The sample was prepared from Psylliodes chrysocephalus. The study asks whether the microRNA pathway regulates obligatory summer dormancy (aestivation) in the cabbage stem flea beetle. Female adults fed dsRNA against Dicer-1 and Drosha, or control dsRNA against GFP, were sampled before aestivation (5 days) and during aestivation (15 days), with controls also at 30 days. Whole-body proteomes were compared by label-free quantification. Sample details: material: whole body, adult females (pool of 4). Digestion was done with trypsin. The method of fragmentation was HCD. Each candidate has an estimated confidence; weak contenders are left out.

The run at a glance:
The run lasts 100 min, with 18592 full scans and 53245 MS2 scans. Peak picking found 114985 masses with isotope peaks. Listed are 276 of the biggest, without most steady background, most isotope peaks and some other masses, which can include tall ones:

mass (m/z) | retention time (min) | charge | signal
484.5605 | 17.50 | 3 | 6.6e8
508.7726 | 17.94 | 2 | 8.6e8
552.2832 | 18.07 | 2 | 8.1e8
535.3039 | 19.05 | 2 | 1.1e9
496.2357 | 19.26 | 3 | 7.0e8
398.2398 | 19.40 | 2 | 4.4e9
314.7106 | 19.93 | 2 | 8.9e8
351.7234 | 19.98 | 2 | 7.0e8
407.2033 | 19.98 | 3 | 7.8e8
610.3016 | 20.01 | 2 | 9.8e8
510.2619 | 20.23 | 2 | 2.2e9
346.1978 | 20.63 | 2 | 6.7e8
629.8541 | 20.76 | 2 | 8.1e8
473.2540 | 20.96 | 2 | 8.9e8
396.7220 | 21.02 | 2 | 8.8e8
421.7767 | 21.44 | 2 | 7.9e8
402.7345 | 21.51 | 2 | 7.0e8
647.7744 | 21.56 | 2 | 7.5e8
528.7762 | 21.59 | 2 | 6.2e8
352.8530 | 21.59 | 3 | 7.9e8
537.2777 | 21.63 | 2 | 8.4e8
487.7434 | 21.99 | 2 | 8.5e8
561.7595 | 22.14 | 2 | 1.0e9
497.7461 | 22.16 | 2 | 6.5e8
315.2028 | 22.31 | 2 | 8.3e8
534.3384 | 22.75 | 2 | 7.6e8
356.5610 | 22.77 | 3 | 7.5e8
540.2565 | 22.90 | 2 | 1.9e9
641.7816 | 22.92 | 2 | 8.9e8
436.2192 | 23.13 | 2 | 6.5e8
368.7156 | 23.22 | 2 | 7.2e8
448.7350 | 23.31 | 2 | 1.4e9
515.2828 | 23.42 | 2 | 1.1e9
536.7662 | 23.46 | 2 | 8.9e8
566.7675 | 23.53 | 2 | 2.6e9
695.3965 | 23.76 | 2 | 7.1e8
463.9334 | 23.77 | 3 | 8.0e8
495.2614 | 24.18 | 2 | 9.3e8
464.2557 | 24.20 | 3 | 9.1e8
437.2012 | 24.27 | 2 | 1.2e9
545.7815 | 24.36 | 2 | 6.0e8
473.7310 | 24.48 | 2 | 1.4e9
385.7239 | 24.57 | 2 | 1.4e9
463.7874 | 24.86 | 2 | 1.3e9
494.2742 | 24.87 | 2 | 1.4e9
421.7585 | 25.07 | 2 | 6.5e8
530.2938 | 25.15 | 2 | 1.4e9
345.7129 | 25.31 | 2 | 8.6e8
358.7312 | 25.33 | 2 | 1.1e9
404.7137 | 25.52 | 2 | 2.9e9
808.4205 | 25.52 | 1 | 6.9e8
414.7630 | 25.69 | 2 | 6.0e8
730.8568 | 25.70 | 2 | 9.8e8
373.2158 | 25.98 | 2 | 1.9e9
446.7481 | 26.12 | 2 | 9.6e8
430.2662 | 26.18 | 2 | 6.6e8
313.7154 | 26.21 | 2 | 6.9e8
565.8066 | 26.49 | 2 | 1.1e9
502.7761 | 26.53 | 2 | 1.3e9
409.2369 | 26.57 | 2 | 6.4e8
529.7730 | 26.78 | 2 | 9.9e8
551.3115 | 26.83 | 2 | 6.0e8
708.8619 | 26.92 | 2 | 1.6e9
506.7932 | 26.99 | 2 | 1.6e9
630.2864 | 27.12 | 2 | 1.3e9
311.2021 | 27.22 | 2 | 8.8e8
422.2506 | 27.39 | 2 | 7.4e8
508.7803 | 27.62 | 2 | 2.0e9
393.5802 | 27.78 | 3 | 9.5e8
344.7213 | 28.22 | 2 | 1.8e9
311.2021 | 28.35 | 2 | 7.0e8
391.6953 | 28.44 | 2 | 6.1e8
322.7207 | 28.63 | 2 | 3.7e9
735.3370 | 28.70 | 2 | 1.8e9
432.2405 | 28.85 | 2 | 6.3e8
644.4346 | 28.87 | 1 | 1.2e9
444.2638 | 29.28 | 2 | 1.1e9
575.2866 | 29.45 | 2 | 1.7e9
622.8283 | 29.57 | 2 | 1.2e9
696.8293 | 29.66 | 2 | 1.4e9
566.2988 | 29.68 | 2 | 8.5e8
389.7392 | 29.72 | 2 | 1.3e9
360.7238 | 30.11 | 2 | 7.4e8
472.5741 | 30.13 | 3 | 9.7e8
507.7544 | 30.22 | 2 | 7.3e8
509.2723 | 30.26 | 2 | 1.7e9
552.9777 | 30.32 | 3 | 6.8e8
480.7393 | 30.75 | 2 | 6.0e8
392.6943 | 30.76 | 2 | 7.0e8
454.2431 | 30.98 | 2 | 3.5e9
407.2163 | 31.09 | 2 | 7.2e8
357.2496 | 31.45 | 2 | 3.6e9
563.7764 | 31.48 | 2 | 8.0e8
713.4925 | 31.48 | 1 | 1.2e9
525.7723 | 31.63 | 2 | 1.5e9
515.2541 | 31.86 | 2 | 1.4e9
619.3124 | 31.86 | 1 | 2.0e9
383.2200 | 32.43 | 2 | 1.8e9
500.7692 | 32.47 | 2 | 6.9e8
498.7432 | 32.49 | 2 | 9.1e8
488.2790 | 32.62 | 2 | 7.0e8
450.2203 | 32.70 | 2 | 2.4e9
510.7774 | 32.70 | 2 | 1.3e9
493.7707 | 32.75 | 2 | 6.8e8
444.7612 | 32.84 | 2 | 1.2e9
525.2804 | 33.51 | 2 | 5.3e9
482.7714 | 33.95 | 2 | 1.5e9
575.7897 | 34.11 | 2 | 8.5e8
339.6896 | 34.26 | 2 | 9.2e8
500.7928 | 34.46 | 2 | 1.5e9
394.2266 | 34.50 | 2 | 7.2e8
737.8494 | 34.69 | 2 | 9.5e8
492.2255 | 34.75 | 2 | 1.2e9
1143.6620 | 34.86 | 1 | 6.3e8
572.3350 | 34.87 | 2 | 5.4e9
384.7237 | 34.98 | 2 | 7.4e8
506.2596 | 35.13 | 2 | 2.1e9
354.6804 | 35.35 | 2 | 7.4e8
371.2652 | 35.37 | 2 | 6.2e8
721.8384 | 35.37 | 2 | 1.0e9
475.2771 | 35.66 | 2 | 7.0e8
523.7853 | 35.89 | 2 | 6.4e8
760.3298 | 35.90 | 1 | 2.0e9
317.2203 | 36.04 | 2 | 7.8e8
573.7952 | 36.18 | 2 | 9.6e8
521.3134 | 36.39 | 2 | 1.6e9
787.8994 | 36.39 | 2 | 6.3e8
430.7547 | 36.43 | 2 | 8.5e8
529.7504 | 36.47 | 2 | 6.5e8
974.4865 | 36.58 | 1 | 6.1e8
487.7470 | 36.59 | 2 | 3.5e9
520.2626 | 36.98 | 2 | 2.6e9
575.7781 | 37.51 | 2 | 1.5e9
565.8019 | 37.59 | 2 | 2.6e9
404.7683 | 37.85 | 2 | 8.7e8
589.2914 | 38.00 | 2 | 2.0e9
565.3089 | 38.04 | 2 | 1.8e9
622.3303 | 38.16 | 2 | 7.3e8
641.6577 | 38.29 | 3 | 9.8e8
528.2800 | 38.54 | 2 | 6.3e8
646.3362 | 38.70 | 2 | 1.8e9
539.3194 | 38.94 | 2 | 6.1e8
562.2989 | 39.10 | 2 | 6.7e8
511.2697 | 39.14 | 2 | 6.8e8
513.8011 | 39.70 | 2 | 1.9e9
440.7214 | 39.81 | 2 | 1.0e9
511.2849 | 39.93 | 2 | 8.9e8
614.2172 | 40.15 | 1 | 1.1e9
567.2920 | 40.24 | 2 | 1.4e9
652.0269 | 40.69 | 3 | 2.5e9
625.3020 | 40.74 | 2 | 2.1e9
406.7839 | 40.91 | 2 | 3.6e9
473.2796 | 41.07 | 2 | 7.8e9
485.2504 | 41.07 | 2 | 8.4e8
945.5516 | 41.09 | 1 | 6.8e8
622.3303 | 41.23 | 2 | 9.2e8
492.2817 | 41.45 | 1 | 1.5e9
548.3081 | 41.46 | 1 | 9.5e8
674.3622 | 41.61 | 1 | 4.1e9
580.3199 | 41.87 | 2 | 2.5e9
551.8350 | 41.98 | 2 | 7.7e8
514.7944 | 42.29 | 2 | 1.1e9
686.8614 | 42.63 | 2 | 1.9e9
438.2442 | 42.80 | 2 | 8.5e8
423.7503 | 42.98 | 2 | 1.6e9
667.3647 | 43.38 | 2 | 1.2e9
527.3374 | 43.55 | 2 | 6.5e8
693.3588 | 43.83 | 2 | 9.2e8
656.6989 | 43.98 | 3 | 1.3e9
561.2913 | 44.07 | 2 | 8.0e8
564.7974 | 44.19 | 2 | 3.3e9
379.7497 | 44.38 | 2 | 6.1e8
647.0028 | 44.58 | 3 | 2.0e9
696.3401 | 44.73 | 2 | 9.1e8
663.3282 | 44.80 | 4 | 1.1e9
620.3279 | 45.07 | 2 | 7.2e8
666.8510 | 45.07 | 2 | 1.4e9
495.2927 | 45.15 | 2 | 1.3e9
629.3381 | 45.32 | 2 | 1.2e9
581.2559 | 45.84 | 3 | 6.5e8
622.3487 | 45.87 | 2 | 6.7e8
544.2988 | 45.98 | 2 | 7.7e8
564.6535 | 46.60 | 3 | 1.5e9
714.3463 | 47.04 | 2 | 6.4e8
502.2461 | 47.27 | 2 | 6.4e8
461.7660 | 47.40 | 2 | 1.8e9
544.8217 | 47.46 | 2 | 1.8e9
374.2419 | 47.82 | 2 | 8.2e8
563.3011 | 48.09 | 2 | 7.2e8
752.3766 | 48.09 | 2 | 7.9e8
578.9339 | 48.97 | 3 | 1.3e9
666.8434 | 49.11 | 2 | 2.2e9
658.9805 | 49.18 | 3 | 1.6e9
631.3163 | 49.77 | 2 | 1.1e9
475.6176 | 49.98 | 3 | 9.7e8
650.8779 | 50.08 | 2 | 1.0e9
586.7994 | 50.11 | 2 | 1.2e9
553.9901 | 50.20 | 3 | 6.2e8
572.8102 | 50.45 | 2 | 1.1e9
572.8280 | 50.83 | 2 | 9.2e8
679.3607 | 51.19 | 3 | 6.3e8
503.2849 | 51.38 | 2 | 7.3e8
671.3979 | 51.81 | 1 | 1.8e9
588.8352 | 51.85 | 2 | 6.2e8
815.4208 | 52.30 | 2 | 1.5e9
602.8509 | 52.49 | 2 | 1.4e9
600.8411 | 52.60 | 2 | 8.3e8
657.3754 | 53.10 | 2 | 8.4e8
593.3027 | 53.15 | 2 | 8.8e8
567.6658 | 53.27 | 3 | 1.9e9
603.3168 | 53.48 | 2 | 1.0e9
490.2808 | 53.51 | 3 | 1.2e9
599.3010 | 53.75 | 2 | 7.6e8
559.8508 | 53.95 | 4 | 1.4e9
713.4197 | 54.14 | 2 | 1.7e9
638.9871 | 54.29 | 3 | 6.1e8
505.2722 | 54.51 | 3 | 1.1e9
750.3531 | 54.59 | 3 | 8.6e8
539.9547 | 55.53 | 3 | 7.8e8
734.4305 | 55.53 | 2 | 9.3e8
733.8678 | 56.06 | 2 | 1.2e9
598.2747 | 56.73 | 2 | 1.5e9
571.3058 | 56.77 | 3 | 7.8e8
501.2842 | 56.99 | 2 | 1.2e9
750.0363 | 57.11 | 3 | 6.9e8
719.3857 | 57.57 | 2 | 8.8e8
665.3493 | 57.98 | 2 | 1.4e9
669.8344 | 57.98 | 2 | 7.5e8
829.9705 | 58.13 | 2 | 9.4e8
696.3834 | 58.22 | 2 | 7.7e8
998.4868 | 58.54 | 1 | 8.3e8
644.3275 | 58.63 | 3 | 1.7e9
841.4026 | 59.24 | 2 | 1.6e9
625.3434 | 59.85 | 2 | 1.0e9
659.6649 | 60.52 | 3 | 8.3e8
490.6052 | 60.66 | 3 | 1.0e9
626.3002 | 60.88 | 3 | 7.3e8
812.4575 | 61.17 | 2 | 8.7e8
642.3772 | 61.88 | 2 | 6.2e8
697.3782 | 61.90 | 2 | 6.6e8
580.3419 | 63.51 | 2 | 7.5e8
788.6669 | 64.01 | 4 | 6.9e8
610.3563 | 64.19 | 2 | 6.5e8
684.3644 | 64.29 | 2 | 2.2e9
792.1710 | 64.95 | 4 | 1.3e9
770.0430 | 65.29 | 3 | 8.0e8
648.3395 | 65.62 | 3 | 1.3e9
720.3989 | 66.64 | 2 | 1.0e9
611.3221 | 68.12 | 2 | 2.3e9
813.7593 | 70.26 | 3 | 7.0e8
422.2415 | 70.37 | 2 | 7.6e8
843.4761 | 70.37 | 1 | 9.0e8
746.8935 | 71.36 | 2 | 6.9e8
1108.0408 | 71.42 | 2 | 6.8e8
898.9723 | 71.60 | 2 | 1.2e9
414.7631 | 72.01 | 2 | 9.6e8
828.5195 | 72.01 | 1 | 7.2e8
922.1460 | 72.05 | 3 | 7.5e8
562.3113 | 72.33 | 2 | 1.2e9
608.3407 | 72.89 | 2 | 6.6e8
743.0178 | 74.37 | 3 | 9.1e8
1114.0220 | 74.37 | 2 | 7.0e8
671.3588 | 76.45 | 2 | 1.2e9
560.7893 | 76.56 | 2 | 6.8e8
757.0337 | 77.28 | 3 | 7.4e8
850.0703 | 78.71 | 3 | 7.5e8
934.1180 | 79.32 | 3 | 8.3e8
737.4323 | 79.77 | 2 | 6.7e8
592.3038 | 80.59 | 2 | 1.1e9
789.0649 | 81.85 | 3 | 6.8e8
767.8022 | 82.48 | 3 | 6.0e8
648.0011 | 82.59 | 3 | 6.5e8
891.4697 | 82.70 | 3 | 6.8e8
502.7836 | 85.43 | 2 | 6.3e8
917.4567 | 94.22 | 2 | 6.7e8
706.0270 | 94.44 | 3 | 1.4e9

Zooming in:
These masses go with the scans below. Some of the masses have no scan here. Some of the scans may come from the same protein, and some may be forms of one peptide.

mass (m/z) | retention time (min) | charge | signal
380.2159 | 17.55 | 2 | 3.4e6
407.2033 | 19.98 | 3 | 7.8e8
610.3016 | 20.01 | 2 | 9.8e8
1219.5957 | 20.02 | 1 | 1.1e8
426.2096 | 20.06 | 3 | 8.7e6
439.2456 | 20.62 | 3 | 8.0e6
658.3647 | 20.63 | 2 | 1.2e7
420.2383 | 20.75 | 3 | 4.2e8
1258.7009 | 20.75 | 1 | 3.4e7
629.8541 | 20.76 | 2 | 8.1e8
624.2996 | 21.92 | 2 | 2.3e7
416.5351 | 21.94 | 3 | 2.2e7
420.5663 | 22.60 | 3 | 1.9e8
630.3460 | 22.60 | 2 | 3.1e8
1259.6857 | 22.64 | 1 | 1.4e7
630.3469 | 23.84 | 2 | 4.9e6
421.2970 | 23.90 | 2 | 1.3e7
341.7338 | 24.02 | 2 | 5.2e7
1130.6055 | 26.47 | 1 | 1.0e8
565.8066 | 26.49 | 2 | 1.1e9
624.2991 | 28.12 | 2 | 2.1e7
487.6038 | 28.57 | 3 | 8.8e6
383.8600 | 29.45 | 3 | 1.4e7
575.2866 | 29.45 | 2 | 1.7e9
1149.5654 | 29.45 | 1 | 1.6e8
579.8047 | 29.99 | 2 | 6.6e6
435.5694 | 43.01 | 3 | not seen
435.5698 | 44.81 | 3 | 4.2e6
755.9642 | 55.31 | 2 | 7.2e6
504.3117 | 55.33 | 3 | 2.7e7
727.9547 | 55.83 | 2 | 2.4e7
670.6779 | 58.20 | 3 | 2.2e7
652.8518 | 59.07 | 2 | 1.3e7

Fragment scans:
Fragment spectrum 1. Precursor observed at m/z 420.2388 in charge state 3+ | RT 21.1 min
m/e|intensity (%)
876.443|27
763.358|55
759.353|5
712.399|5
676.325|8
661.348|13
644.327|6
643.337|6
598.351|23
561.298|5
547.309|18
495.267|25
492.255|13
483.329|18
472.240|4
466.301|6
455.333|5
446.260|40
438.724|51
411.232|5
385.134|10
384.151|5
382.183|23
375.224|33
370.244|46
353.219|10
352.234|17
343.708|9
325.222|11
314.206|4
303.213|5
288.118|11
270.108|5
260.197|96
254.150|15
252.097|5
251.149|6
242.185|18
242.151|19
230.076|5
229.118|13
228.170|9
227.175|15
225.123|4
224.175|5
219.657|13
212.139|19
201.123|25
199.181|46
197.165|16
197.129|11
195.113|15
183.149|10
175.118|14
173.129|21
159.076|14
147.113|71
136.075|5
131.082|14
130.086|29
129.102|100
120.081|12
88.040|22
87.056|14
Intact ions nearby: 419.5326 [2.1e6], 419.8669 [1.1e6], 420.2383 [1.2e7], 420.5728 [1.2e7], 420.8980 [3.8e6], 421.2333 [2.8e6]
Assigned peaks: 147.113 (y1 +K); 260.197 (y2 +I); 375.224 (y3 +D); 446.260 (y4 +A); 547.309 (y5 +T); 661.348 (y6 +N); 242.185 (b2 +KI); 370.244 (b3 +Q); 483.329 (b4 +I); 598.351 (b5 +D); 712.399 (b6 +N); 129.102 (y1-H2O); 130.086 (y1-NH3); 643.337 (y6-H2O); 644.327 (y6-NH3); 759.353 (y7-NH3); 224.175 (b2-H2O); 352.234 (b3-H2O); 353.219 (b3-NH3); 466.301 (b4-NH3); 455.333 (a4); 270.108 (int TAD-H2O); 288.118 (int TAD); 87.056 (imm N); 88.040 (imm D)
Suggested sequence: KIQIDNTADIK 99%

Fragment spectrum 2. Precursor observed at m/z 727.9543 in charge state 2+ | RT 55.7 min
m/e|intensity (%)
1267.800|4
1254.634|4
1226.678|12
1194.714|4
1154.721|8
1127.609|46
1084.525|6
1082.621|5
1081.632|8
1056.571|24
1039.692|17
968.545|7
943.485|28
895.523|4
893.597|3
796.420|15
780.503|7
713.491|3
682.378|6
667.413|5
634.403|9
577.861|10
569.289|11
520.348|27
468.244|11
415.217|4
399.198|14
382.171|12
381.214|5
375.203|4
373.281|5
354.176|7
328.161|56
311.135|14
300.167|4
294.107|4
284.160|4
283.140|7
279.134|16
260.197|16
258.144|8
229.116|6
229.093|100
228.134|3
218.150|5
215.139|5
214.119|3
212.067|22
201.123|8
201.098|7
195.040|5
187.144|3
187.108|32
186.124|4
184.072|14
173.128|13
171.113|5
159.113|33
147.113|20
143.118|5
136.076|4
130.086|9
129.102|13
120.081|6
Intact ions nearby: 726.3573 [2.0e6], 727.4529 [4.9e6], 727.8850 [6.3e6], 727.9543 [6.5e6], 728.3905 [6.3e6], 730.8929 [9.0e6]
Assigned peaks: 147.113 (y1 +K); 260.197 (y2 +I); 373.281 (y3 +I); 713.491 (y6 +LNI); 1039.692 (y9 +PTK); 520.348 (y9 2+); 1154.721 (y10 +D); 577.861 (y10 2+); 1267.800 (y11 +I); 634.403 (y11 2+); 187.108 (b2 +SV); 415.217 (b4 +ID); 968.545 (b9); 1081.632 (b10 +I); 1194.714 (b11 +I); 129.102 (y1-H2O); 130.086 (y1-NH3); 159.113 (a2); 667.413 (int PTKLNI)
Suggested sequence: SVIDPTKLNIIIK selected as M+1 99%

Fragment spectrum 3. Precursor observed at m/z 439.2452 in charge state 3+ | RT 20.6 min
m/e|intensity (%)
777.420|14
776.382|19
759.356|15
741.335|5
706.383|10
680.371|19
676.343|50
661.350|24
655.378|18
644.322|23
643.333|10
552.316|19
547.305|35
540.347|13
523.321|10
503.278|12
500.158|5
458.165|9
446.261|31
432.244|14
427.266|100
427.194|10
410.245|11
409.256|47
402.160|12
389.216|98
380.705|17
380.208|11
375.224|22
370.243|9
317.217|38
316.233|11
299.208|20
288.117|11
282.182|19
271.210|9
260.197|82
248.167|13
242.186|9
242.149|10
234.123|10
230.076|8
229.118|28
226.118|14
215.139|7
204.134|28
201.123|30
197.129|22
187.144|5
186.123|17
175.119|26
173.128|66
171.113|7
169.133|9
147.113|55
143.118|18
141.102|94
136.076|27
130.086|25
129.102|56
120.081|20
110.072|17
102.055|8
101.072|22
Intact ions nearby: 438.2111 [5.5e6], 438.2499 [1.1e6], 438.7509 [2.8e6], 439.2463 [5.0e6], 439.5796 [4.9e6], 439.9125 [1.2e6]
Compared with scan 1, the neutral mass is about 57.02 Da heavier. Shared peaks include that scan's y1, y2, y3, y4, y5 and y6. Shifted by that mass: that scan's b2 to 299.208, b3 to 427.266, b4 to 540.347, b5 to 655.378.
Assigned peaks: 147.113 (y1 +K); 260.197 (y2 +I); 375.224 (y3 +D); 446.261 (y4 +A); 547.305 (y5 +T); 661.350 (y6 +N); 776.382 (y7 +D); 186.123 (b1 +[Carbamidomethyl]-K); 299.208 (b2 +I); 427.266 (b3 +Q); 540.347 (b4 +I); 655.378 (b5 +D); 129.102 (y1-H2O); 130.086 (y1-NH3); 242.186 (y2-H2O); 643.333 (y6-H2O); 644.322 (y6-NH3); 759.356 (y7-NH3); 282.182 (b2-NH3); 141.102 (b2-H2O 2+); 409.256 (b3-H2O); 410.245 (b3-NH3); 523.321 (b4-NH3); 271.210 (a2); 201.123 (int ID-CO); 229.118 (int ID); 230.076 (int DN); 242.149 (int IQ); 288.117 (int TAD); 402.160 (int DNTA); 101.072 (imm Q)
Suggested sequence: [Carbamidomethyl]-KIQIDNTADIK 90%

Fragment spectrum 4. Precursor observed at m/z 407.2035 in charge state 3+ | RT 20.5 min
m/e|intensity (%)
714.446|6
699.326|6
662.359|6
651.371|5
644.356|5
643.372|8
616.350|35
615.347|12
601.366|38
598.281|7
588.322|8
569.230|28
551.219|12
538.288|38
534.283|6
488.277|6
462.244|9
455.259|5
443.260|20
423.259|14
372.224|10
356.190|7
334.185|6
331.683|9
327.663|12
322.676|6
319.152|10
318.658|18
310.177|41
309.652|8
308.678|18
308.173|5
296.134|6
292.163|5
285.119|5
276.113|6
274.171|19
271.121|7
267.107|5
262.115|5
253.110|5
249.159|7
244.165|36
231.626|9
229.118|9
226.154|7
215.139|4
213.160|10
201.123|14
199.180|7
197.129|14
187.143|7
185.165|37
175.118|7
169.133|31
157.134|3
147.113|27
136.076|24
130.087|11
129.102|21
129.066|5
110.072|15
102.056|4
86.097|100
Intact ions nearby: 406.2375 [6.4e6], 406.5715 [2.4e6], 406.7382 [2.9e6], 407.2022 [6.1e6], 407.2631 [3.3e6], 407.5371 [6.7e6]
Assigned peaks: 147.113 (y1 +K); 310.177 (y2 +Y); 423.259 (y3 +I); 538.288 (y4 +D); 651.371 (y5 +L); 296.134 (b3 +GTH); 569.230 (b6 +GSE); 285.119 (b6 2+); 129.102 (y1-H2O); 130.087 (y1-NH3); 292.163 (y2-H2O); 551.219 (b6-H2O); 276.113 (b6-H2O 2+); 86.097 (imm L/I); 102.056 (imm E); 110.072 (imm H); 136.076 (imm Y)
Suggested sequence: GTHGSELDIYK 99%

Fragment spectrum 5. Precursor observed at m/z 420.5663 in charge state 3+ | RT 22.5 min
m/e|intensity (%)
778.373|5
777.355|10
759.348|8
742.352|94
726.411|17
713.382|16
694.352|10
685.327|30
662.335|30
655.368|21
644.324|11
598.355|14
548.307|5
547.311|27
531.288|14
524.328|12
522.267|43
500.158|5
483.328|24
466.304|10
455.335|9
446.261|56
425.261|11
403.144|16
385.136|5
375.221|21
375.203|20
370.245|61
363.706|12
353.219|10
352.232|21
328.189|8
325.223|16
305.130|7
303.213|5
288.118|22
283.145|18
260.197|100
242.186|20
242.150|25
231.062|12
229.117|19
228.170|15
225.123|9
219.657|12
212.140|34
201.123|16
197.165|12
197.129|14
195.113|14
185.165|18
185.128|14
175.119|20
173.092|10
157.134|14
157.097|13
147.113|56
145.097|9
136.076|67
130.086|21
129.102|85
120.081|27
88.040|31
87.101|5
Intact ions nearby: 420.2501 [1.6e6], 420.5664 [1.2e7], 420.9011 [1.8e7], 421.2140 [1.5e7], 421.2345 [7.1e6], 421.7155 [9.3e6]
Against scan 1, the neutral mass is about 0.98 Da heavier. The peaks in common include scan 1's b3, b4, b5, y1, y2, y3, y4 and y5. Shifted by that mass: scan 1's b6 to 713.382, y6 to 662.335.
Assigned peaks: 147.113 (y1 +K); 260.197 (y2 +I); 375.221 (y3 +D); 446.261 (y4 +A); 547.311 (y5 +T); 662.335 (y6 +N[Deamidated]); 777.355 (y7 +D); 242.186 (b2 +KI); 370.245 (b3 +Q); 483.328 (b4 +I); 598.355 (b5 +D); 713.382 (b6 +N[Deamidated]); 129.102 (y1-H2O); 130.086 (y1-NH3); 644.324 (y6-H2O); 759.348 (y7-H2O); 352.232 (b3-H2O); 353.219 (b3-NH3); 466.304 (b4-NH3); 455.335 (a4); 288.118 (int N[Deamidated]TA); 403.144 (int DN[Deamidated]TA); 88.040 (imm D)
Suggested sequence: KIQIDN[Deamidated]TADIK 99%

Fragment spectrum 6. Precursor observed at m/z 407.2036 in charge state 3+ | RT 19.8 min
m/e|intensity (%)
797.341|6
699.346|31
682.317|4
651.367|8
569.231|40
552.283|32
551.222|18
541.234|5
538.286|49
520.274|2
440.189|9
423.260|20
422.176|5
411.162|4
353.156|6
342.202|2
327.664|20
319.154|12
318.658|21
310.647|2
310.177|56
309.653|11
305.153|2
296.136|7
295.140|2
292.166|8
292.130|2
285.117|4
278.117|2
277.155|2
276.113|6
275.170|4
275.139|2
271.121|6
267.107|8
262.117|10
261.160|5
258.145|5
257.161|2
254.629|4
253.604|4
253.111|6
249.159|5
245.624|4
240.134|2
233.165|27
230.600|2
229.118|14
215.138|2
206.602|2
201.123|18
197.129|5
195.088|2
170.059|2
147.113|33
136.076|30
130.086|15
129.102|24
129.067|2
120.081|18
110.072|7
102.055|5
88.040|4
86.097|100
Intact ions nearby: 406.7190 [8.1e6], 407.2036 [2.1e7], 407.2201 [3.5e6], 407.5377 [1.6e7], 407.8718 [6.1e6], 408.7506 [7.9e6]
Same precursor as scan 4. Recurring here: scan 4's b3, b6, b6 2+, y1, y2, y3, y4 and y5.
Assigned peaks: 147.113 (y1 +K); 310.177 (y2 +Y); 423.260 (y3 +I); 538.286 (y4 +D); 651.367 (y5 +L); 296.136 (b3 +GTH); 353.156 (b4 +G); 440.189 (b5 +S); 569.231 (b6 +E); 285.117 (b6 2+); 682.317 (b7 +L); 797.341 (b8 +D); 129.102 (y1-H2O); 130.086 (y1-NH3); 292.166 (y2-H2O); 520.274 (y4-H2O); 422.176 (b5-H2O); 551.222 (b6-H2O); 276.113 (b6-H2O 2+); 541.234 (a6); 195.088 (int HG); 201.123 (int LD-CO); 229.118 (int LD); 249.159 (int IY-CO); 277.155 (int IY); 342.202 (int LDI); 411.162 (int HGSE); 86.097 (imm L/I); 88.040 (imm D); 102.055 (imm E); 110.072 (imm H); 136.076 (imm Y)
Suggested sequence: GTHGSELDIYK 99%

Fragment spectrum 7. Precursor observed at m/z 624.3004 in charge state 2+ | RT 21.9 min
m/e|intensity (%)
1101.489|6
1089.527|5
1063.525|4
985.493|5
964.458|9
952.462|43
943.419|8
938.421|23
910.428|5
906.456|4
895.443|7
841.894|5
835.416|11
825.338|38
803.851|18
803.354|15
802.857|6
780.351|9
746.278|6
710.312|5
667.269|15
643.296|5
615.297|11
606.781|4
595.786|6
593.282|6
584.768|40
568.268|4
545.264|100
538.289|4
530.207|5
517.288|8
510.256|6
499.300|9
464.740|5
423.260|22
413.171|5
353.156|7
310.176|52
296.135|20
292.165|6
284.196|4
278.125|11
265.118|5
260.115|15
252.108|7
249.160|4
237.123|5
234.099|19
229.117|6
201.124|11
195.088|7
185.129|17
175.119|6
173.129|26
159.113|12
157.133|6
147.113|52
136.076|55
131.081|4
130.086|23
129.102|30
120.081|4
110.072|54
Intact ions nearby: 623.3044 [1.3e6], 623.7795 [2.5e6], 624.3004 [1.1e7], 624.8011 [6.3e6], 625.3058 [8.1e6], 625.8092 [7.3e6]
Relative to scan 6, this peptide measures about 28.00 Da heavier. The peaks in common include scan 6's b3, b4, y1, y2, y3 and y4. Moved by the same mass: scan 6's b7 to 710.312, b8 to 825.338.
Assigned peaks: 147.113 (y1 +K); 310.176 (y2 +Y); 423.260 (y3 +I); 538.289 (y4 +D); 895.443 (y7 +S[Formyl]EL); 952.462 (y8 +G); 1089.527 (y9 +H); 545.264 (y9 2+); 595.786 (y10 2+ +T); 296.135 (b3 +GTH); 353.156 (b4 +G); 710.312 (b7 +S[Formyl]EL); 825.338 (b8 +D); 413.171 (b8 2+); 938.421 (b9 +I); 1101.489 (b10 +Y); 129.102 (y1-H2O); 130.086 (y1-NH3); 292.165 (y2-H2O); 278.125 (b3-H2O); 131.081 (a2); 910.428 (a9); 615.297 (p-H2O 2+); 195.088 (int HG); 201.124 (int LD-CO); 229.117 (int LD); 110.072 (imm H); 136.076 (imm Y)
Suggested sequence: GTHGS[Formyl]ELDIYK 85%; or anything else 15%

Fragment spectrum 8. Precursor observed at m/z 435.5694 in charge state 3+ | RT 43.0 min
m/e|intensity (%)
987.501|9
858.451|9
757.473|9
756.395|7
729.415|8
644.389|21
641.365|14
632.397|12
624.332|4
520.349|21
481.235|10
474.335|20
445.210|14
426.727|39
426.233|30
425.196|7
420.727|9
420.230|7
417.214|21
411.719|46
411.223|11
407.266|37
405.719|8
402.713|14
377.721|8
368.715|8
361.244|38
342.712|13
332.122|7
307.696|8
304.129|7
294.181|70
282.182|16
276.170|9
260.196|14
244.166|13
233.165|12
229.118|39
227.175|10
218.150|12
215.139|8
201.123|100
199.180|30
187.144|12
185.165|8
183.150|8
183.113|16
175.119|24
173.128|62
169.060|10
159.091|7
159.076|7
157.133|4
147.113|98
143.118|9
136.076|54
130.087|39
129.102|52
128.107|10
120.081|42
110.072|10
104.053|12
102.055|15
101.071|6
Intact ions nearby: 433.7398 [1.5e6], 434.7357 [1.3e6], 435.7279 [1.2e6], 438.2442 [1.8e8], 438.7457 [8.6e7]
Assigned peaks: 147.113 (y1 +K); 260.196 (y2 +I); 361.244 (y3 +T); 632.397 (y6 +GTI); 201.123 (b2 +VT); 129.102 (y1-H2O); 130.087 (y1-NH3); 307.696 (y6-H2O 2+); 729.415 (y7-H2O); 858.451 (y8-H2O); 987.501 (y9-H2O); 183.113 (b2-H2O); 282.182 (b3-H2O); 411.223 (b4-H2O); 173.128 (a2); 102.055 (imm E)
Suggested sequence: VTVEEDGTITIK 99%

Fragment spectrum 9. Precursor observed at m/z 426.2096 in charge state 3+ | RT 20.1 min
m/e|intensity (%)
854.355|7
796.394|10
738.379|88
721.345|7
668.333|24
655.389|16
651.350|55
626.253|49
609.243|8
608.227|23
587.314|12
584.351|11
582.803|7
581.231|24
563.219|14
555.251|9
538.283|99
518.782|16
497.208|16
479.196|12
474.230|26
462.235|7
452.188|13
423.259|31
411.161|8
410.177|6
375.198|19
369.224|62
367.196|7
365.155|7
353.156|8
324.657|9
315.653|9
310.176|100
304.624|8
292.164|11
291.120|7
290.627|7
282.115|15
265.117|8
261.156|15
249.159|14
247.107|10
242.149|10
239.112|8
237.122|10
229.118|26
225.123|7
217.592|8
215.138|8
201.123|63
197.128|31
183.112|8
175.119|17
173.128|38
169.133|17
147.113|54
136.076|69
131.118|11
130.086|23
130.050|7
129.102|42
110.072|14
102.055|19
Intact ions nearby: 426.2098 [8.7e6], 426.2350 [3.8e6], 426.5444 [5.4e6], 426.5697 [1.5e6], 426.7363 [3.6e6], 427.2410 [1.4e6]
Compared with scan 6, this peptide measures about 57.02 Da heavier. Recurring here: that scan's y1, y2, y3 and y4. Shifted by that mass: that scan's b3 to 353.156, b4 to 410.177, b5 to 497.208, b6 to 626.253, b8 to 854.355.
Assigned peaks: 147.113 (y1 +K); 310.176 (y2 +Y); 423.259 (y3 +I); 538.283 (y4 +D); 353.156 (b3 +[Carbamidomethyl]-GTH); 410.177 (b4 +G); 497.208 (b5 +S); 626.253 (b6 +E); 854.355 (b8 +LD); 129.102 (y1-H2O); 130.086 (y1-NH3); 292.164 (y2-H2O); 479.196 (b5-H2O); 304.624 (b6-H2O 2+); 411.161 (int HGSE); 102.055 (imm E); 110.072 (imm H); 136.076 (imm Y)
Suggested sequence: [Carbamidomethyl]-GTHGSELDIYK 65%; or GTH[Carbamidomethyl]GSELDIYK 5%; or anything else 30%
The fragments leave the site open.

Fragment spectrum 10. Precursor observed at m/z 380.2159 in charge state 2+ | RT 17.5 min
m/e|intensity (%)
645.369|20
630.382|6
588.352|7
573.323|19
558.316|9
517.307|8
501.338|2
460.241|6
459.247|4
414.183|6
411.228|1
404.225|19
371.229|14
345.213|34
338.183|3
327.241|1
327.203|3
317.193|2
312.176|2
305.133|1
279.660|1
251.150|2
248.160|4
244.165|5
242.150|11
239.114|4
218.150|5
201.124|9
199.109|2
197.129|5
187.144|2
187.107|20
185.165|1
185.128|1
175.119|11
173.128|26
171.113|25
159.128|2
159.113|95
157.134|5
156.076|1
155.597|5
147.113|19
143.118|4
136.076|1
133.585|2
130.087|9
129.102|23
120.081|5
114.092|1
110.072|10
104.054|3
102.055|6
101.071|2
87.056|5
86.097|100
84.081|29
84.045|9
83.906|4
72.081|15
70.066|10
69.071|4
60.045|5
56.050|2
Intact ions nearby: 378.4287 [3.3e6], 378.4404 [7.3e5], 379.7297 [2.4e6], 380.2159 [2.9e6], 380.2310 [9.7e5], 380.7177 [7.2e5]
Assigned peaks: 147.113 (y1 +K); 248.160 (y2 +T); 345.213 (y3 +P); 460.241 (y4 +D); 573.323 (y5 +I); 187.107 (b2 +SV); 129.102 (y1-H2O); 130.087 (y1-NH3); 327.203 (y3-H2O); 60.045 (a1); 159.113 (a2); 171.113 (int PT-CO); 199.109 (int PT); 70.066 (imm P); 72.081 (imm V); 84.081 (imm K-NH3); 86.097 (imm L/I)
Suggested sequence: SVIDPTK 85%; or anything else 15%

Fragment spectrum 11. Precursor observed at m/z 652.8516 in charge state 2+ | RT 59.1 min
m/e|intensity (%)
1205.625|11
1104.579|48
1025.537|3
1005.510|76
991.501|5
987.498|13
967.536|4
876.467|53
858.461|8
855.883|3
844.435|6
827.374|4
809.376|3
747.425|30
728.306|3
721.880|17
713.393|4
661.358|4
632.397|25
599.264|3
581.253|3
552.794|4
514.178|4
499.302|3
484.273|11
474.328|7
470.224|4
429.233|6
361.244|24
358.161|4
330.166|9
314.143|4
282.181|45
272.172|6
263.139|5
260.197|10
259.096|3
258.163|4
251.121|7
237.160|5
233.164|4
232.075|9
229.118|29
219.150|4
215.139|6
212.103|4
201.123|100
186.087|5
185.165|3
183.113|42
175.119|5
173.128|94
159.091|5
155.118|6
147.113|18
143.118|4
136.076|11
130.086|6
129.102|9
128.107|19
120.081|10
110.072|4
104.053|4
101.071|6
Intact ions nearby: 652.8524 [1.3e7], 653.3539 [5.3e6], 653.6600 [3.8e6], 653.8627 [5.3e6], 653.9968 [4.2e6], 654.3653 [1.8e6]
Same neutral mass as scan 8, in a different charge state, but 16 min later. Shared peaks include that scan's b2, y1, y2, y3 and y6.
Assigned peaks: 147.113 (y1 +K); 260.197 (y2 +I); 361.244 (y3 +T); 474.328 (y4 +I); 632.397 (y6 +GT); 747.425 (y7 +D); 876.467 (y8 +E); 1005.510 (y9 +E); 1104.579 (y10 +V); 552.794 (y10 2+); 1205.625 (y11 +T); 201.123 (b2 +VT); 429.233 (b4 +VE); 129.102 (y1-H2O); 130.086 (y1-NH3); 858.461 (y8-H2O); 987.498 (y9-H2O); 183.113 (b2-H2O); 282.181 (b3-H2O); 173.128 (a2); 215.139 (int TI); 229.118 (int VE); 330.166 (int TVE); 358.161 (int VEE)
Suggested sequence: VTVEEDGTITIK 99%

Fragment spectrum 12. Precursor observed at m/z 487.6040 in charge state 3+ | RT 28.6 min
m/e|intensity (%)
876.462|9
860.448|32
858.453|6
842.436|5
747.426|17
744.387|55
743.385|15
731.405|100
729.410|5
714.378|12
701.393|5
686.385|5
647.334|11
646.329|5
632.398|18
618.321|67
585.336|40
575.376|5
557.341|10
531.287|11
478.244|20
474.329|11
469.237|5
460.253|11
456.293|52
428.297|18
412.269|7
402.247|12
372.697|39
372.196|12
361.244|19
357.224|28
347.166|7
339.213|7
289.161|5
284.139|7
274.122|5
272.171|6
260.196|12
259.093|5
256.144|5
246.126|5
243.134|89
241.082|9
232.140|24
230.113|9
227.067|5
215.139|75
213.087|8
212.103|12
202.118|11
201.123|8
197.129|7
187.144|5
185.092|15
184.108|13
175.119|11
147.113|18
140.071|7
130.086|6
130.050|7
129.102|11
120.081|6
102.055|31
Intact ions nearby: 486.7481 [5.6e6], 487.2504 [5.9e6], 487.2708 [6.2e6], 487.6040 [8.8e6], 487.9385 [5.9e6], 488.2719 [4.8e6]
Relative to scan 11, this peptide measures about 156.10 Da heavier. Recurring here: that scan's y1, y2, y3, y4, y6, y7 and y8. Moved by the same mass: that scan's b2 to 357.224 (b3 here), b4 to 585.336 (b5 here).
Assigned peaks: 147.113 (y1 +K); 260.196 (y2 +I); 361.244 (y3 +T); 474.329 (y4 +I); 575.376 (y5 +T); 632.398 (y6 +G); 747.426 (y7 +D); 876.462 (y8 +E); 357.224 (b3 +RVT); 456.293 (b4 +V); 585.336 (b5 +E); 714.378 (b6 +E); 129.102 (y1-H2O); 130.086 (y1-NH3); 729.410 (y7-H2O); 858.453 (y8-H2O); 120.081 (b2-NH3 2+); 339.213 (b3-H2O); 428.297 (a4); 557.341 (a5); 686.385 (a6); 102.055 (imm E)
Suggested sequence: RVTVEEDGTITIK 99%
Further peaks fit a co-eluting peptide: QTPWLDGR, 2+, precursor 486.75. Ions: 175.119 (y1); 230.113 (b2); 232.140 (y2); 347.166 (y3); 460.253 (y4); 646.329 (y5); 743.385 (y6)

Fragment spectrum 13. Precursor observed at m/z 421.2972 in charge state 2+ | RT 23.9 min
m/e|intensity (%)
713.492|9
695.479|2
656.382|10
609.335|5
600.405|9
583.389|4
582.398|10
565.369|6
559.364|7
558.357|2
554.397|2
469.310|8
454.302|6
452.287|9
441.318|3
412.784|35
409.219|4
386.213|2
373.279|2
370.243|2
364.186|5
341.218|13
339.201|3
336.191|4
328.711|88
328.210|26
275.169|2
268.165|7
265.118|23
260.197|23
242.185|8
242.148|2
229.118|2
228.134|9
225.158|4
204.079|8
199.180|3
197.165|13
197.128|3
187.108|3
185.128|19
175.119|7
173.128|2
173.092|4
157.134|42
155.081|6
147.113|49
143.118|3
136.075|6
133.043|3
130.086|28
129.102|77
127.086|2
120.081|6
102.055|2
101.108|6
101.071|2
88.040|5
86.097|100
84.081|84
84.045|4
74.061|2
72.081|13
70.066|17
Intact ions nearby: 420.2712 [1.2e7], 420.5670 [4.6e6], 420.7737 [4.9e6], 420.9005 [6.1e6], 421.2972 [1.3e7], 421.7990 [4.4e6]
Assigned peaks: 147.113 (y1 +K); 260.197 (y2 +I); 373.279 (y3 +I); 600.405 (y5 +NI); 713.492 (y6 +L); 242.185 (b2 +KL); 469.310 (b4 +NI); 582.398 (b5 +I); 695.479 (b6 +I); 129.102 (y1-H2O); 130.086 (y1-NH3); 583.389 (y5-NH3); 225.158 (b2-NH3); 339.201 (b3-NH3); 452.287 (b4-NH3); 565.369 (b5-NH3); 101.108 (a1); 441.318 (a4); 554.397 (a5); 412.784 (p-NH3 2+); 341.218 (int LNI); 454.302 (int LNII); 84.081 (imm K-NH3); 86.097 (imm L/I)
Suggested sequence: KLNIIIK 95%

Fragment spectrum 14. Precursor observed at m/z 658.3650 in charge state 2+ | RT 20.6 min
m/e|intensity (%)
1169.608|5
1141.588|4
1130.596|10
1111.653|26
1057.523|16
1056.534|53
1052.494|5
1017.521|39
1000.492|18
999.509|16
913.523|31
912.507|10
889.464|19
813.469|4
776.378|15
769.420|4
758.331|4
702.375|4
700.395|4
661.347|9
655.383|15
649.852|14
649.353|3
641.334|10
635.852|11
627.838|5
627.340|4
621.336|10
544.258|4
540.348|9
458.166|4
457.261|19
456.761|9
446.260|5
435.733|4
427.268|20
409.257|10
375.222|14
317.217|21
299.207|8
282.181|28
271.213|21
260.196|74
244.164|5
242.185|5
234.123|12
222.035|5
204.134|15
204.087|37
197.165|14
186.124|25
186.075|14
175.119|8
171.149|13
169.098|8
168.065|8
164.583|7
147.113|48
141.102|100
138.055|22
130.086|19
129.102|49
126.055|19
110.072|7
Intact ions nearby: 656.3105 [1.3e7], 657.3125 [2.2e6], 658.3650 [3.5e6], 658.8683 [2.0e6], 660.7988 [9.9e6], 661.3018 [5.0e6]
The same neutral mass as scan 3, in a different charge state and at about the same time. The peaks in common include that scan's b4, b5, y1, y2, y3, y4, y6 and y7.
Assigned peaks: 147.113 (y1 +K); 260.196 (y2 +I); 375.222 (y3 +D); 446.260 (y4 +A); 661.347 (y6 +NT); 776.378 (y7 +D); 889.464 (y8 +I); 1017.521 (y9 +Q); 1130.596 (y10 +I); 186.124 (b1 +[Carbamidomethyl]-K); 299.207 (b2 +I); 427.268 (b3 +Q); 540.348 (b4 +I); 655.383 (b5 +D); 769.420 (b6 +N); 435.733 (b7 2+ +T); 1056.534 (b9 +AD); 1169.608 (b10 +I); 129.102 (y1-H2O); 130.086 (y1-NH3); 242.185 (y2-H2O); 999.509 (y9-H2O); 1000.492 (y9-NH3); 282.181 (b2-NH3); 409.257 (b3-H2O); 271.213 (a2); 649.353 (p-H2O 2+); 649.852 (p-NH3 2+)
Suggested sequence: [Carbamidomethyl]-KIQIDNTADIK 75%; or K[Carbamidomethyl]IQIDNTADIK 15%
The fragments leave the site open.

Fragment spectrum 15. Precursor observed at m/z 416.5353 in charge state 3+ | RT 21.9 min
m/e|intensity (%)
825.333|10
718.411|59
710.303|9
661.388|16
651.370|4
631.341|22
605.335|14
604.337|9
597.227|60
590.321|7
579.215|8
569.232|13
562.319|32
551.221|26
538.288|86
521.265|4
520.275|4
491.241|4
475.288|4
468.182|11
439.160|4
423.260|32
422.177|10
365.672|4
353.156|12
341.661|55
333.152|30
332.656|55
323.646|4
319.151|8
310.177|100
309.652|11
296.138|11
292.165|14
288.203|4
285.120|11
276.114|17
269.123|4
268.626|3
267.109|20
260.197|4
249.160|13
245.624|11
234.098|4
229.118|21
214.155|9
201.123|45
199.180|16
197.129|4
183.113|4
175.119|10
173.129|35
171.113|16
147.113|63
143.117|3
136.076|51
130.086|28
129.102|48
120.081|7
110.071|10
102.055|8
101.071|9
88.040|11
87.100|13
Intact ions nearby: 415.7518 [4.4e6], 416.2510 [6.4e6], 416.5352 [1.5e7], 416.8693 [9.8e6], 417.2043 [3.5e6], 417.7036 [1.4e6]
Same neutral mass as scan 7, in a different charge state and at about the same time. Recurring here: scan 7's b3, b4, b7, b8, y1, y2, y3 and y4.
Assigned peaks: 147.113 (y1 +K); 310.177 (y2 +Y); 423.260 (y3 +I); 538.288 (y4 +D); 651.370 (y5 +L); 296.138 (b3 +GTH); 353.156 (b4 +G); 468.182 (b5 +S[Formyl]); 597.227 (b6 +E); 710.303 (b7 +L); 825.333 (b8 +D); 129.102 (y1-H2O); 130.086 (y1-NH3); 292.165 (y2-H2O); 520.275 (y4-H2O); 521.265 (y4-NH3); 579.215 (b6-H2O); 569.232 (a6); 201.123 (int LD-CO); 229.118 (int LD); 439.160 (int HGS[Formyl]E); 88.040 (imm D); 102.055 (imm E); 110.071 (imm H); 136.076 (imm Y)
Suggested sequence: GTHGS[Formyl]ELDIYK 85%; or anything else 15%

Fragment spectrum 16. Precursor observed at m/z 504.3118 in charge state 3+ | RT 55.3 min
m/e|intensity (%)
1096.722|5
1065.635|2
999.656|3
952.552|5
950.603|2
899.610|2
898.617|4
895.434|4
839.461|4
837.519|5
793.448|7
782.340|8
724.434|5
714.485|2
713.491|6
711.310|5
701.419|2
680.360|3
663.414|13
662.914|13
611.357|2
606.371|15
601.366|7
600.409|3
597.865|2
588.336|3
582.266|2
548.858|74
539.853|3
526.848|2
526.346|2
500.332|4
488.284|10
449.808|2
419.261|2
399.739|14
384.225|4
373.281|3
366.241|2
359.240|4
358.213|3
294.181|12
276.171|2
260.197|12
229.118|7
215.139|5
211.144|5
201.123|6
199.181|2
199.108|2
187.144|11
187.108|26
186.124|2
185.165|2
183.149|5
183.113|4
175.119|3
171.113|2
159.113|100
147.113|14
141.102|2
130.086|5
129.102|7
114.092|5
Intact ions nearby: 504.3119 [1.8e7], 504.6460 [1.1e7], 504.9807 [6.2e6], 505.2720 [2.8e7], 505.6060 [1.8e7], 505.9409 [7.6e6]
Against scan 13, the neutral mass is about 669.33 Da heavier. Shared peaks include scan 13's y1, y2, y3, y5 and y6.
Assigned peaks: 147.113 (y1 +K); 260.197 (y2 +I); 373.281 (y3 +I); 187.144 (y3 2+); 600.409 (y5 +NI); 713.491 (y6 +L); 449.808 (y7 2+ +K[Carbamidomethyl]); 999.656 (y8 +T); 500.332 (y8 2+); 548.858 (y9 2+ +P); 606.371 (y10 2+ +D); 662.914 (y11 2+ +I); 187.108 (b2 +SV); 129.102 (y1-H2O); 130.086 (y1-NH3); 539.853 (y9-H2O 2+); 159.113 (a2); 171.113 (int PT-CO); 199.108 (int PT); 201.123 (int ID-CO); 229.118 (int ID); 384.225 (int PTK[Carbamidomethyl]); 724.434 (int PTK[Carbamidomethyl]LNI); 663.414 (y11 2+ 13C)
Suggested sequence: SVIDPTK[Carbamidomethyl]LNIIIK 90%

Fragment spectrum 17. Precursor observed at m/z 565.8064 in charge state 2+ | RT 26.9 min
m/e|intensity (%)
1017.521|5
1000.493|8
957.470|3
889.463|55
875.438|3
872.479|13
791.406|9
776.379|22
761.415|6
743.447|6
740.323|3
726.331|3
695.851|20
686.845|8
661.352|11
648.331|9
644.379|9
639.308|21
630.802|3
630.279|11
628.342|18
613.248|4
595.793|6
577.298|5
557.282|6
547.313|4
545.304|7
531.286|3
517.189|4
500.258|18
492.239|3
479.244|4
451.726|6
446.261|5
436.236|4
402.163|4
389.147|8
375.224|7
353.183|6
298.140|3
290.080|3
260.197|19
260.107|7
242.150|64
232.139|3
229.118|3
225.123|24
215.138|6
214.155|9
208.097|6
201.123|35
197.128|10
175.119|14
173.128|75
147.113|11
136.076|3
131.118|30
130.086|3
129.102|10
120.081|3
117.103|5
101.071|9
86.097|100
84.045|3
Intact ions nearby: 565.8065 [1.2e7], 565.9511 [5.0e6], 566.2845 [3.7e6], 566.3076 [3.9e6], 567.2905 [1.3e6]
Compared with scan 1, the neutral mass is about 128.10 Da lighter. Recurring here: scan 1's y1, y2, y3, y4, y5 and y6. Moved by the same mass: scan 1's b3 to 242.150 (b2 here).
Assigned peaks: 147.113 (y1 +K); 260.197 (y2 +I); 375.224 (y3 +D); 446.261 (y4 +A); 547.313 (y5 +T); 661.352 (y6 +N); 776.379 (y7 +D); 889.463 (y8 +I); 1017.521 (y9 +Q); 242.150 (b2 +IQ); 129.102 (y1-H2O); 130.086 (y1-NH3); 1000.493 (y9-NH3); 500.258 (y9-H2O 2+); 225.123 (b2-NH3); 214.155 (a2); 201.123 (int ID-CO); 229.118 (int ID); 402.163 (int DNTA); 84.045 (imm Q-NH3); 86.097 (imm L/I); 101.071 (imm Q)
Suggested sequence: IQIDNTADIK 99%

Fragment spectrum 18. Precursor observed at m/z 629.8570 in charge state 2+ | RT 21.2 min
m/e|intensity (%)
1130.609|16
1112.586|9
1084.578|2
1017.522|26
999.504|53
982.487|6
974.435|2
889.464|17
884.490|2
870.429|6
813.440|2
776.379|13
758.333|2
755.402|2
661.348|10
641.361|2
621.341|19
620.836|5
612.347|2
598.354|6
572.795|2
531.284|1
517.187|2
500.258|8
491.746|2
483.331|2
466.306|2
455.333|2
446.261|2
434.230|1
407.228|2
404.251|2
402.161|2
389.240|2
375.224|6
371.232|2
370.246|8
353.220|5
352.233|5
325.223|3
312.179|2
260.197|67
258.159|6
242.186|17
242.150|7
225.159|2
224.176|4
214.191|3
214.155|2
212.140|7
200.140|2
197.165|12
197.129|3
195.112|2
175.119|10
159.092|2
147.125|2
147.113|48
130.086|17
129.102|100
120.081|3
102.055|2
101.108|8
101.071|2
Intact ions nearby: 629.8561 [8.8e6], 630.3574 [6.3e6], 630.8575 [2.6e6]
Same neutral mass as scan 1, in a different charge state and at about the same time. The peaks in common include that scan's b3, b4, b5, y1, y2, y3, y4 and y6.
Assigned peaks: 147.113 (y1 +K); 260.197 (y2 +I); 375.224 (y3 +D); 446.261 (y4 +A); 661.348 (y6 +NT); 776.379 (y7 +D); 889.464 (y8 +I); 1017.522 (y9 +Q); 1130.609 (y10 +I); 242.186 (b2 +KI); 370.246 (b3 +Q); 483.331 (b4 +I); 598.354 (b5 +D); 813.440 (b7 +NT); 407.228 (b7 2+); 884.490 (b8 +A); 999.504 (b9 +D); 500.258 (b9 2+); 1112.586 (b10 +I); 129.102 (y1-H2O); 130.086 (y1-NH3); 224.176 (b2-H2O); 225.159 (b2-NH3); 352.233 (b3-H2O); 353.220 (b3-NH3); 466.306 (b4-NH3); 434.230 (b8-NH3 2+); 982.487 (b9-NH3); 491.746 (b9-NH3 2+); 101.108 (a1); 214.191 (a2); 455.333 (a4); 621.341 (p-NH3 2+); 214.155 (int IQ-CO); 242.150 (int IQ); 402.161 (int DNTA); 101.071 (imm Q)
Suggested sequence: KIQIDNTADIK 99%

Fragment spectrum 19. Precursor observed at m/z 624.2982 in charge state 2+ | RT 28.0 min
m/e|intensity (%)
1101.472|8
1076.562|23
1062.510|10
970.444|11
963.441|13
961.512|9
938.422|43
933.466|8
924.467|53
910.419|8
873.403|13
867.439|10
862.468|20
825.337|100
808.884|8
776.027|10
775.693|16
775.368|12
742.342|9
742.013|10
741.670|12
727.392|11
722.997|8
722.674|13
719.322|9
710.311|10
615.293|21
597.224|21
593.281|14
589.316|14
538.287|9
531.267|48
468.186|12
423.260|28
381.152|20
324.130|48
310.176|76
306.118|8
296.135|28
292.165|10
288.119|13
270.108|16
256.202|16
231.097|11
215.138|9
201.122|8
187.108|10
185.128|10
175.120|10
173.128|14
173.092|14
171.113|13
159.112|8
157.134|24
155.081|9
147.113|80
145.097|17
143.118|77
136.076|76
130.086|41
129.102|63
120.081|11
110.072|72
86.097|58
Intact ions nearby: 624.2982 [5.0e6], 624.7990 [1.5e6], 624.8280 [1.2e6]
Same neutral mass as scan 15, at another charge, but 6 min later. A modification may sit on another residue here, which would move the fragments between the two sites. The peaks in common include that scan's b5, b6, b7, b8, y1, y2, y3 and y4.
Assigned peaks: 147.113 (y1 +K); 310.176 (y2 +Y); 423.260 (y3 +I); 538.287 (y4 +D); 867.439 (y7 +SEL); 924.467 (y8 +G); 531.267 (y9 2+ +H); 324.130 (b3 +[Formyl]-GTH); 381.152 (b4 +G); 468.186 (b5 +S); 597.224 (b6 +E); 710.311 (b7 +L); 825.337 (b8 +D); 938.422 (b9 +I); 129.102 (y1-H2O); 130.086 (y1-NH3); 292.165 (y2-H2O); 306.118 (b3-H2O); 296.135 (a3); 615.293 (p-H2O 2+); 86.097 (imm L/I); 110.072 (imm H); 136.076 (imm Y)
Suggested sequence: [Formyl]-GTHGSELDIYK 50%; or GT[Formyl]HGSELDIYK 35%; or anything else 15%
The fragments leave the site open.

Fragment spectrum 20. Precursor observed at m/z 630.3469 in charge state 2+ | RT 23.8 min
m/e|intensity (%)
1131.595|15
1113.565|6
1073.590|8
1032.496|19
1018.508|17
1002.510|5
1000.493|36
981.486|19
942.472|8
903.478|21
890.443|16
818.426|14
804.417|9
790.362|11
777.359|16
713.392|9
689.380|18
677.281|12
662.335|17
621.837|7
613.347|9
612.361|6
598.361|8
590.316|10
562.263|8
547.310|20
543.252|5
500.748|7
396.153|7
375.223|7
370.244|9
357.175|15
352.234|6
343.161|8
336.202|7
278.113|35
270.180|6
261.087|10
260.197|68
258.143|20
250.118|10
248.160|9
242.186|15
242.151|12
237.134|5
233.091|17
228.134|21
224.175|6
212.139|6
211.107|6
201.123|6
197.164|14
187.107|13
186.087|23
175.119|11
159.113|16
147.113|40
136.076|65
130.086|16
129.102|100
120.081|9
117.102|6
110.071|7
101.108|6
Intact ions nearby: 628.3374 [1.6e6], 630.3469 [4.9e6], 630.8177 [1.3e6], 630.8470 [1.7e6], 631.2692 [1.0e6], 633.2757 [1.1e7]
The same neutral mass as scan 5, in a different charge state. Recurring here: that scan's b5, b6, y1, y2, y3, y5, y6 and y7.
Assigned peaks: 147.113 (y1 +K); 260.197 (y2 +I); 375.223 (y3 +D); 547.310 (y5 +TA); 662.335 (y6 +N[Deamidated]); 777.359 (y7 +D); 890.443 (y8 +I); 1018.508 (y9 +Q); 1131.595 (y10 +I); 242.186 (b2 +KI); 370.244 (b3 +Q); 598.361 (b5 +ID); 713.392 (b6 +N[Deamidated]); 1000.493 (b9 +TAD); 500.748 (b9 2+); 1113.565 (b10 +I); 129.102 (y1-H2O); 130.086 (y1-NH3); 224.175 (b2-H2O); 352.234 (b3-H2O); 101.108 (a1); 621.837 (p-NH3 2+); 357.175 (int QID)
Suggested sequence: KIQIDN[Deamidated]TADIK 99%

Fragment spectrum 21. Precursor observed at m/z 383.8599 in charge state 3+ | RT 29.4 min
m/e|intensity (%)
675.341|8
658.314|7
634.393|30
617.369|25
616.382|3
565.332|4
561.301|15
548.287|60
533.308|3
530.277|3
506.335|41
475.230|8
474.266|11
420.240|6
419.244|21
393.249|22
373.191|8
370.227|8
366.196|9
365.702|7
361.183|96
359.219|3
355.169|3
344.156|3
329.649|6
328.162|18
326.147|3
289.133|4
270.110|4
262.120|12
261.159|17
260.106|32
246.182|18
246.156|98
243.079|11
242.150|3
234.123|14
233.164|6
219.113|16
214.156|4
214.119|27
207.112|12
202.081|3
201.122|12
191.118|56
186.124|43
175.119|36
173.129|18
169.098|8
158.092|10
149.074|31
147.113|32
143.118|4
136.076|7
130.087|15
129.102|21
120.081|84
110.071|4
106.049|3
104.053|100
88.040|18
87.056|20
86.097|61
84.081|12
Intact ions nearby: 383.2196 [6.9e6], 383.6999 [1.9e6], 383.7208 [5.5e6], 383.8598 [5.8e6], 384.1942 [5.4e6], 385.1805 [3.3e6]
Assigned peaks: 175.119 (y1 +R); 246.156 (y2 +A); 361.183 (y3 +D); 474.266 (y4 +L); 561.301 (y5 +S); 675.341 (y6 +N); 214.119 (b2 +NV); 328.162 (b3 +N); 475.230 (b4 +F); 158.092 (y1-NH3); 344.156 (y3-NH3); 658.314 (y6-NH3); 87.056 (a1); 186.124 (a2); 173.129 (int SL-CO); 201.122 (int SL); 202.081 (int NS); 234.123 (int NF-CO); 262.120 (int NF); 86.097 (imm L/I); 88.040 (imm D); 120.081 (imm F)
Suggested sequence: NVNFNSLDAR 99%

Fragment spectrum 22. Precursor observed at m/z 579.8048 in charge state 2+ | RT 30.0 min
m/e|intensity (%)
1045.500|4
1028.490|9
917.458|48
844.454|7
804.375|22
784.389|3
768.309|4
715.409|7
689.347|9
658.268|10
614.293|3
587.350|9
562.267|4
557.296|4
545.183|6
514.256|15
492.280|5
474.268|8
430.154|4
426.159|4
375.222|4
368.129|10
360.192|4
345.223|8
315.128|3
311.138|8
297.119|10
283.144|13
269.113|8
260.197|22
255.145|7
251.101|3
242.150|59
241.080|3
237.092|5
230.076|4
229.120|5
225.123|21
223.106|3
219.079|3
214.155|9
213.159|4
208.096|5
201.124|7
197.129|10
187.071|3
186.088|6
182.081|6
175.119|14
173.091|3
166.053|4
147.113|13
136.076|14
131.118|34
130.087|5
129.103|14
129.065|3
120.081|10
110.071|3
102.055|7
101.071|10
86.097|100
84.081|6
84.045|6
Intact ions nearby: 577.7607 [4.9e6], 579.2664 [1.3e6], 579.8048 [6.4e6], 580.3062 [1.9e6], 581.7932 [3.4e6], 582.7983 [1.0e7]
Compared with scan 17, this peptide measures about 28.00 Da heavier. Shared peaks include that scan's b2, y1, y2 and y3. Moved by the same mass: scan 17's y6 to 689.347, y7 to 804.375, y8 to 917.458.
Assigned peaks: 147.113 (y1 +K); 260.197 (y2 +I); 375.222 (y3 +D); 689.347 (y6 +NT[Formyl]A); 804.375 (y7 +D); 917.458 (y8 +I); 242.150 (b2 +IQ); 784.389 (b7); 129.103 (y1-H2O); 130.087 (y1-NH3); 557.296 (y5-H2O); 1028.490 (y9-NH3); 514.256 (y9-H2O 2+); 225.123 (b2-NH3); 214.155 (a2); 187.071 (int AD); 201.124 (int ID-CO); 229.120 (int ID); 230.076 (int DN); 297.119 (int NT[Formyl]A-H2O); 315.128 (int NT[Formyl]A); 430.154 (int DNT[Formyl]A); 84.045 (imm Q-NH3); 84.081 (imm K-NH3); 86.097 (imm L/I); 101.071 (imm Q)
Suggested sequence: IQIDNT[Formyl]ADIK 85%; or anything else 15%

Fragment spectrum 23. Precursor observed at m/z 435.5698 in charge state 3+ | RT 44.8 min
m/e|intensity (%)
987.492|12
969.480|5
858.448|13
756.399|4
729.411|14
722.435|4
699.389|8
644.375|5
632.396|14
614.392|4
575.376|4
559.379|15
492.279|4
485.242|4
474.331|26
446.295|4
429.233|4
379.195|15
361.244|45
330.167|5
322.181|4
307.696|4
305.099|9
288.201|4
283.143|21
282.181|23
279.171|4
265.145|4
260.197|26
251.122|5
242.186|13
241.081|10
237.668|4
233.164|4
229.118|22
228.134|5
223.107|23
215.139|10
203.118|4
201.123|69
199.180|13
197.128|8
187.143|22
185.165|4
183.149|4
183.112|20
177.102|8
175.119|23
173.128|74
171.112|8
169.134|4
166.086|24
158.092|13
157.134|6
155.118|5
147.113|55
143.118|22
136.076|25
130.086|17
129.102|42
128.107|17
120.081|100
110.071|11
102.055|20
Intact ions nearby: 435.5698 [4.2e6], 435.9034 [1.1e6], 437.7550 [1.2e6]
The same neutral mass as scan 11, in a different charge state, but 14 min earlier. The peaks in common include scan 11's b2, b4, y1, y2, y3, y4 and y6.
Assigned peaks: 147.113 (y1 +K); 260.197 (y2 +I); 361.244 (y3 +T); 474.331 (y4 +I); 237.668 (y4 2+); 575.376 (y5 +T); 632.396 (y6 +G); 201.123 (b2 +VT); 429.233 (b4 +VE); 129.102 (y1-H2O); 130.086 (y1-NH3); 242.186 (y2-H2O); 614.392 (y6-H2O); 307.696 (y6-H2O 2+); 729.411 (y7-H2O); 987.492 (y9-H2O); 183.112 (b2-H2O); 282.181 (b3-H2O); 173.128 (a2); 187.143 (int TI-CO); 197.128 (int TI-H2O); 215.139 (int TI); 229.118 (int VE); 330.167 (int TVE); 102.055 (imm E)
Suggested sequence: VTVEEDGTITIK 99%

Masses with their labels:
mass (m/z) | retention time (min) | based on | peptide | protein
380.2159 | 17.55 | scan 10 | SVIDPTK | Uncharacterized protein (A0A9P0CBI3)
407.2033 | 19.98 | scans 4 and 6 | GTHGSELDIYK | Uncharacterized protein (A0A9P0CBI3)
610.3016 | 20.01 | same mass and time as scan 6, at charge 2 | GTHGSELDIYK | Uncharacterized protein (A0A9P0CBI3)
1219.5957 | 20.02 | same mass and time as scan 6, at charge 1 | GTHGSELDIYK | Uncharacterized protein (A0A9P0CBI3)
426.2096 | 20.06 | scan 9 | [Carbamidomethyl]-GTHGSELDIYK (uncertain) | Uncharacterized protein (A0A9P0CBI3), if the peptide is right
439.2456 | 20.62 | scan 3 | [Carbamidomethyl]-KIQIDNTADIK | Uncharacterized protein (A0A9P0CBI3)
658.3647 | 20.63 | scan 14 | [Carbamidomethyl]-KIQIDNTADIK (site uncertain) | Uncharacterized protein (A0A9P0CBI3)
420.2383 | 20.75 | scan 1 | KIQIDNTADIK | Uncharacterized protein (A0A9P0CBI3)
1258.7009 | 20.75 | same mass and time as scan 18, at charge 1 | KIQIDNTADIK | Uncharacterized protein (A0A9P0CBI3)
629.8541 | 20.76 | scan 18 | KIQIDNTADIK | Uncharacterized protein (A0A9P0CBI3)
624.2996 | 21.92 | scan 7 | GTHGS[Formyl]ELDIYK | Uncharacterized protein (A0A9P0CBI3)
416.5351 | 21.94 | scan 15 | GTHGS[Formyl]ELDIYK | Uncharacterized protein (A0A9P0CBI3)
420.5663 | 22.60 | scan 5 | KIQIDN[Deamidated]TADIK | Uncharacterized protein (A0A9P0CBI3)
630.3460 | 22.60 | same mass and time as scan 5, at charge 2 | KIQIDN[Deamidated]TADIK | Uncharacterized protein (A0A9P0CBI3)
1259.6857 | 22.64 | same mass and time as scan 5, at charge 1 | KIQIDN[Deamidated]TADIK | Uncharacterized protein (A0A9P0CBI3)
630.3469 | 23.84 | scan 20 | KIQIDN[Deamidated]TADIK | Uncharacterized protein (A0A9P0CBI3)
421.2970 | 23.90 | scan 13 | KLNIIIK | Uncharacterized protein (A0A9P0CBI3)
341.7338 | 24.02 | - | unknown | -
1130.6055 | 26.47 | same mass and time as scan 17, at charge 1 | IQIDNTADIK | Uncharacterized protein (A0A9P0CBI3)
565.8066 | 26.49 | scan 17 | IQIDNTADIK | Uncharacterized protein (A0A9P0CBI3)
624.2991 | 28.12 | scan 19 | [Formyl]-GTHGSELDIYK (site uncertain) | Uncharacterized protein (A0A9P0CBI3)
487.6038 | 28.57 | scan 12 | RVTVEEDGTITIK | Uncharacterized protein (A0A9P0CBI3)
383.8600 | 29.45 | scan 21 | NVNFNSLDAR | Uncharacterized protein (A0A9P0CBI3)
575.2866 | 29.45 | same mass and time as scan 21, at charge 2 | NVNFNSLDAR | Uncharacterized protein (A0A9P0CBI3)
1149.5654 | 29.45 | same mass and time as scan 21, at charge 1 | NVNFNSLDAR | Uncharacterized protein (A0A9P0CBI3)
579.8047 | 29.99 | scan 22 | IQIDNT[Formyl]ADIK | Uncharacterized protein (A0A9P0CBI3)
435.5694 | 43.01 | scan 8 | VTVEEDGTITIK | Uncharacterized protein (A0A9P0CBI3)
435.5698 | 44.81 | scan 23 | VTVEEDGTITIK | Uncharacterized protein (A0A9P0CBI3)
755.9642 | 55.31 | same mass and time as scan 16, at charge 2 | SVIDPTK[Carbamidomethyl]LNIIIK | Uncharacterized protein (A0A9P0CBI3)
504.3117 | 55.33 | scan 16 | SVIDPTK[Carbamidomethyl]LNIIIK | Uncharacterized protein (A0A9P0CBI3)
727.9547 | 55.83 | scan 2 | SVIDPTKLNIIIK selected as M+1 | Uncharacterized protein (A0A9P0CBI3)
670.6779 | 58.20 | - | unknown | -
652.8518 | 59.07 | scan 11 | VTVEEDGTITIK | Uncharacterized protein (A0A9P0CBI3)

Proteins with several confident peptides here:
- Scans 1, 2, 3, 4, 5, 6, 7, 8, 10, 11, 12, 13, 14, 15, 16, 17, 18, 19, 20, 21, 22 and 23: 9 peptides of Uncharacterized protein (PSYICH_LOCUS1702, A0A9P0CBI3). These scans cover residues 23-59 and 67-87 of its 375 residues. Scan 9 may belong here too.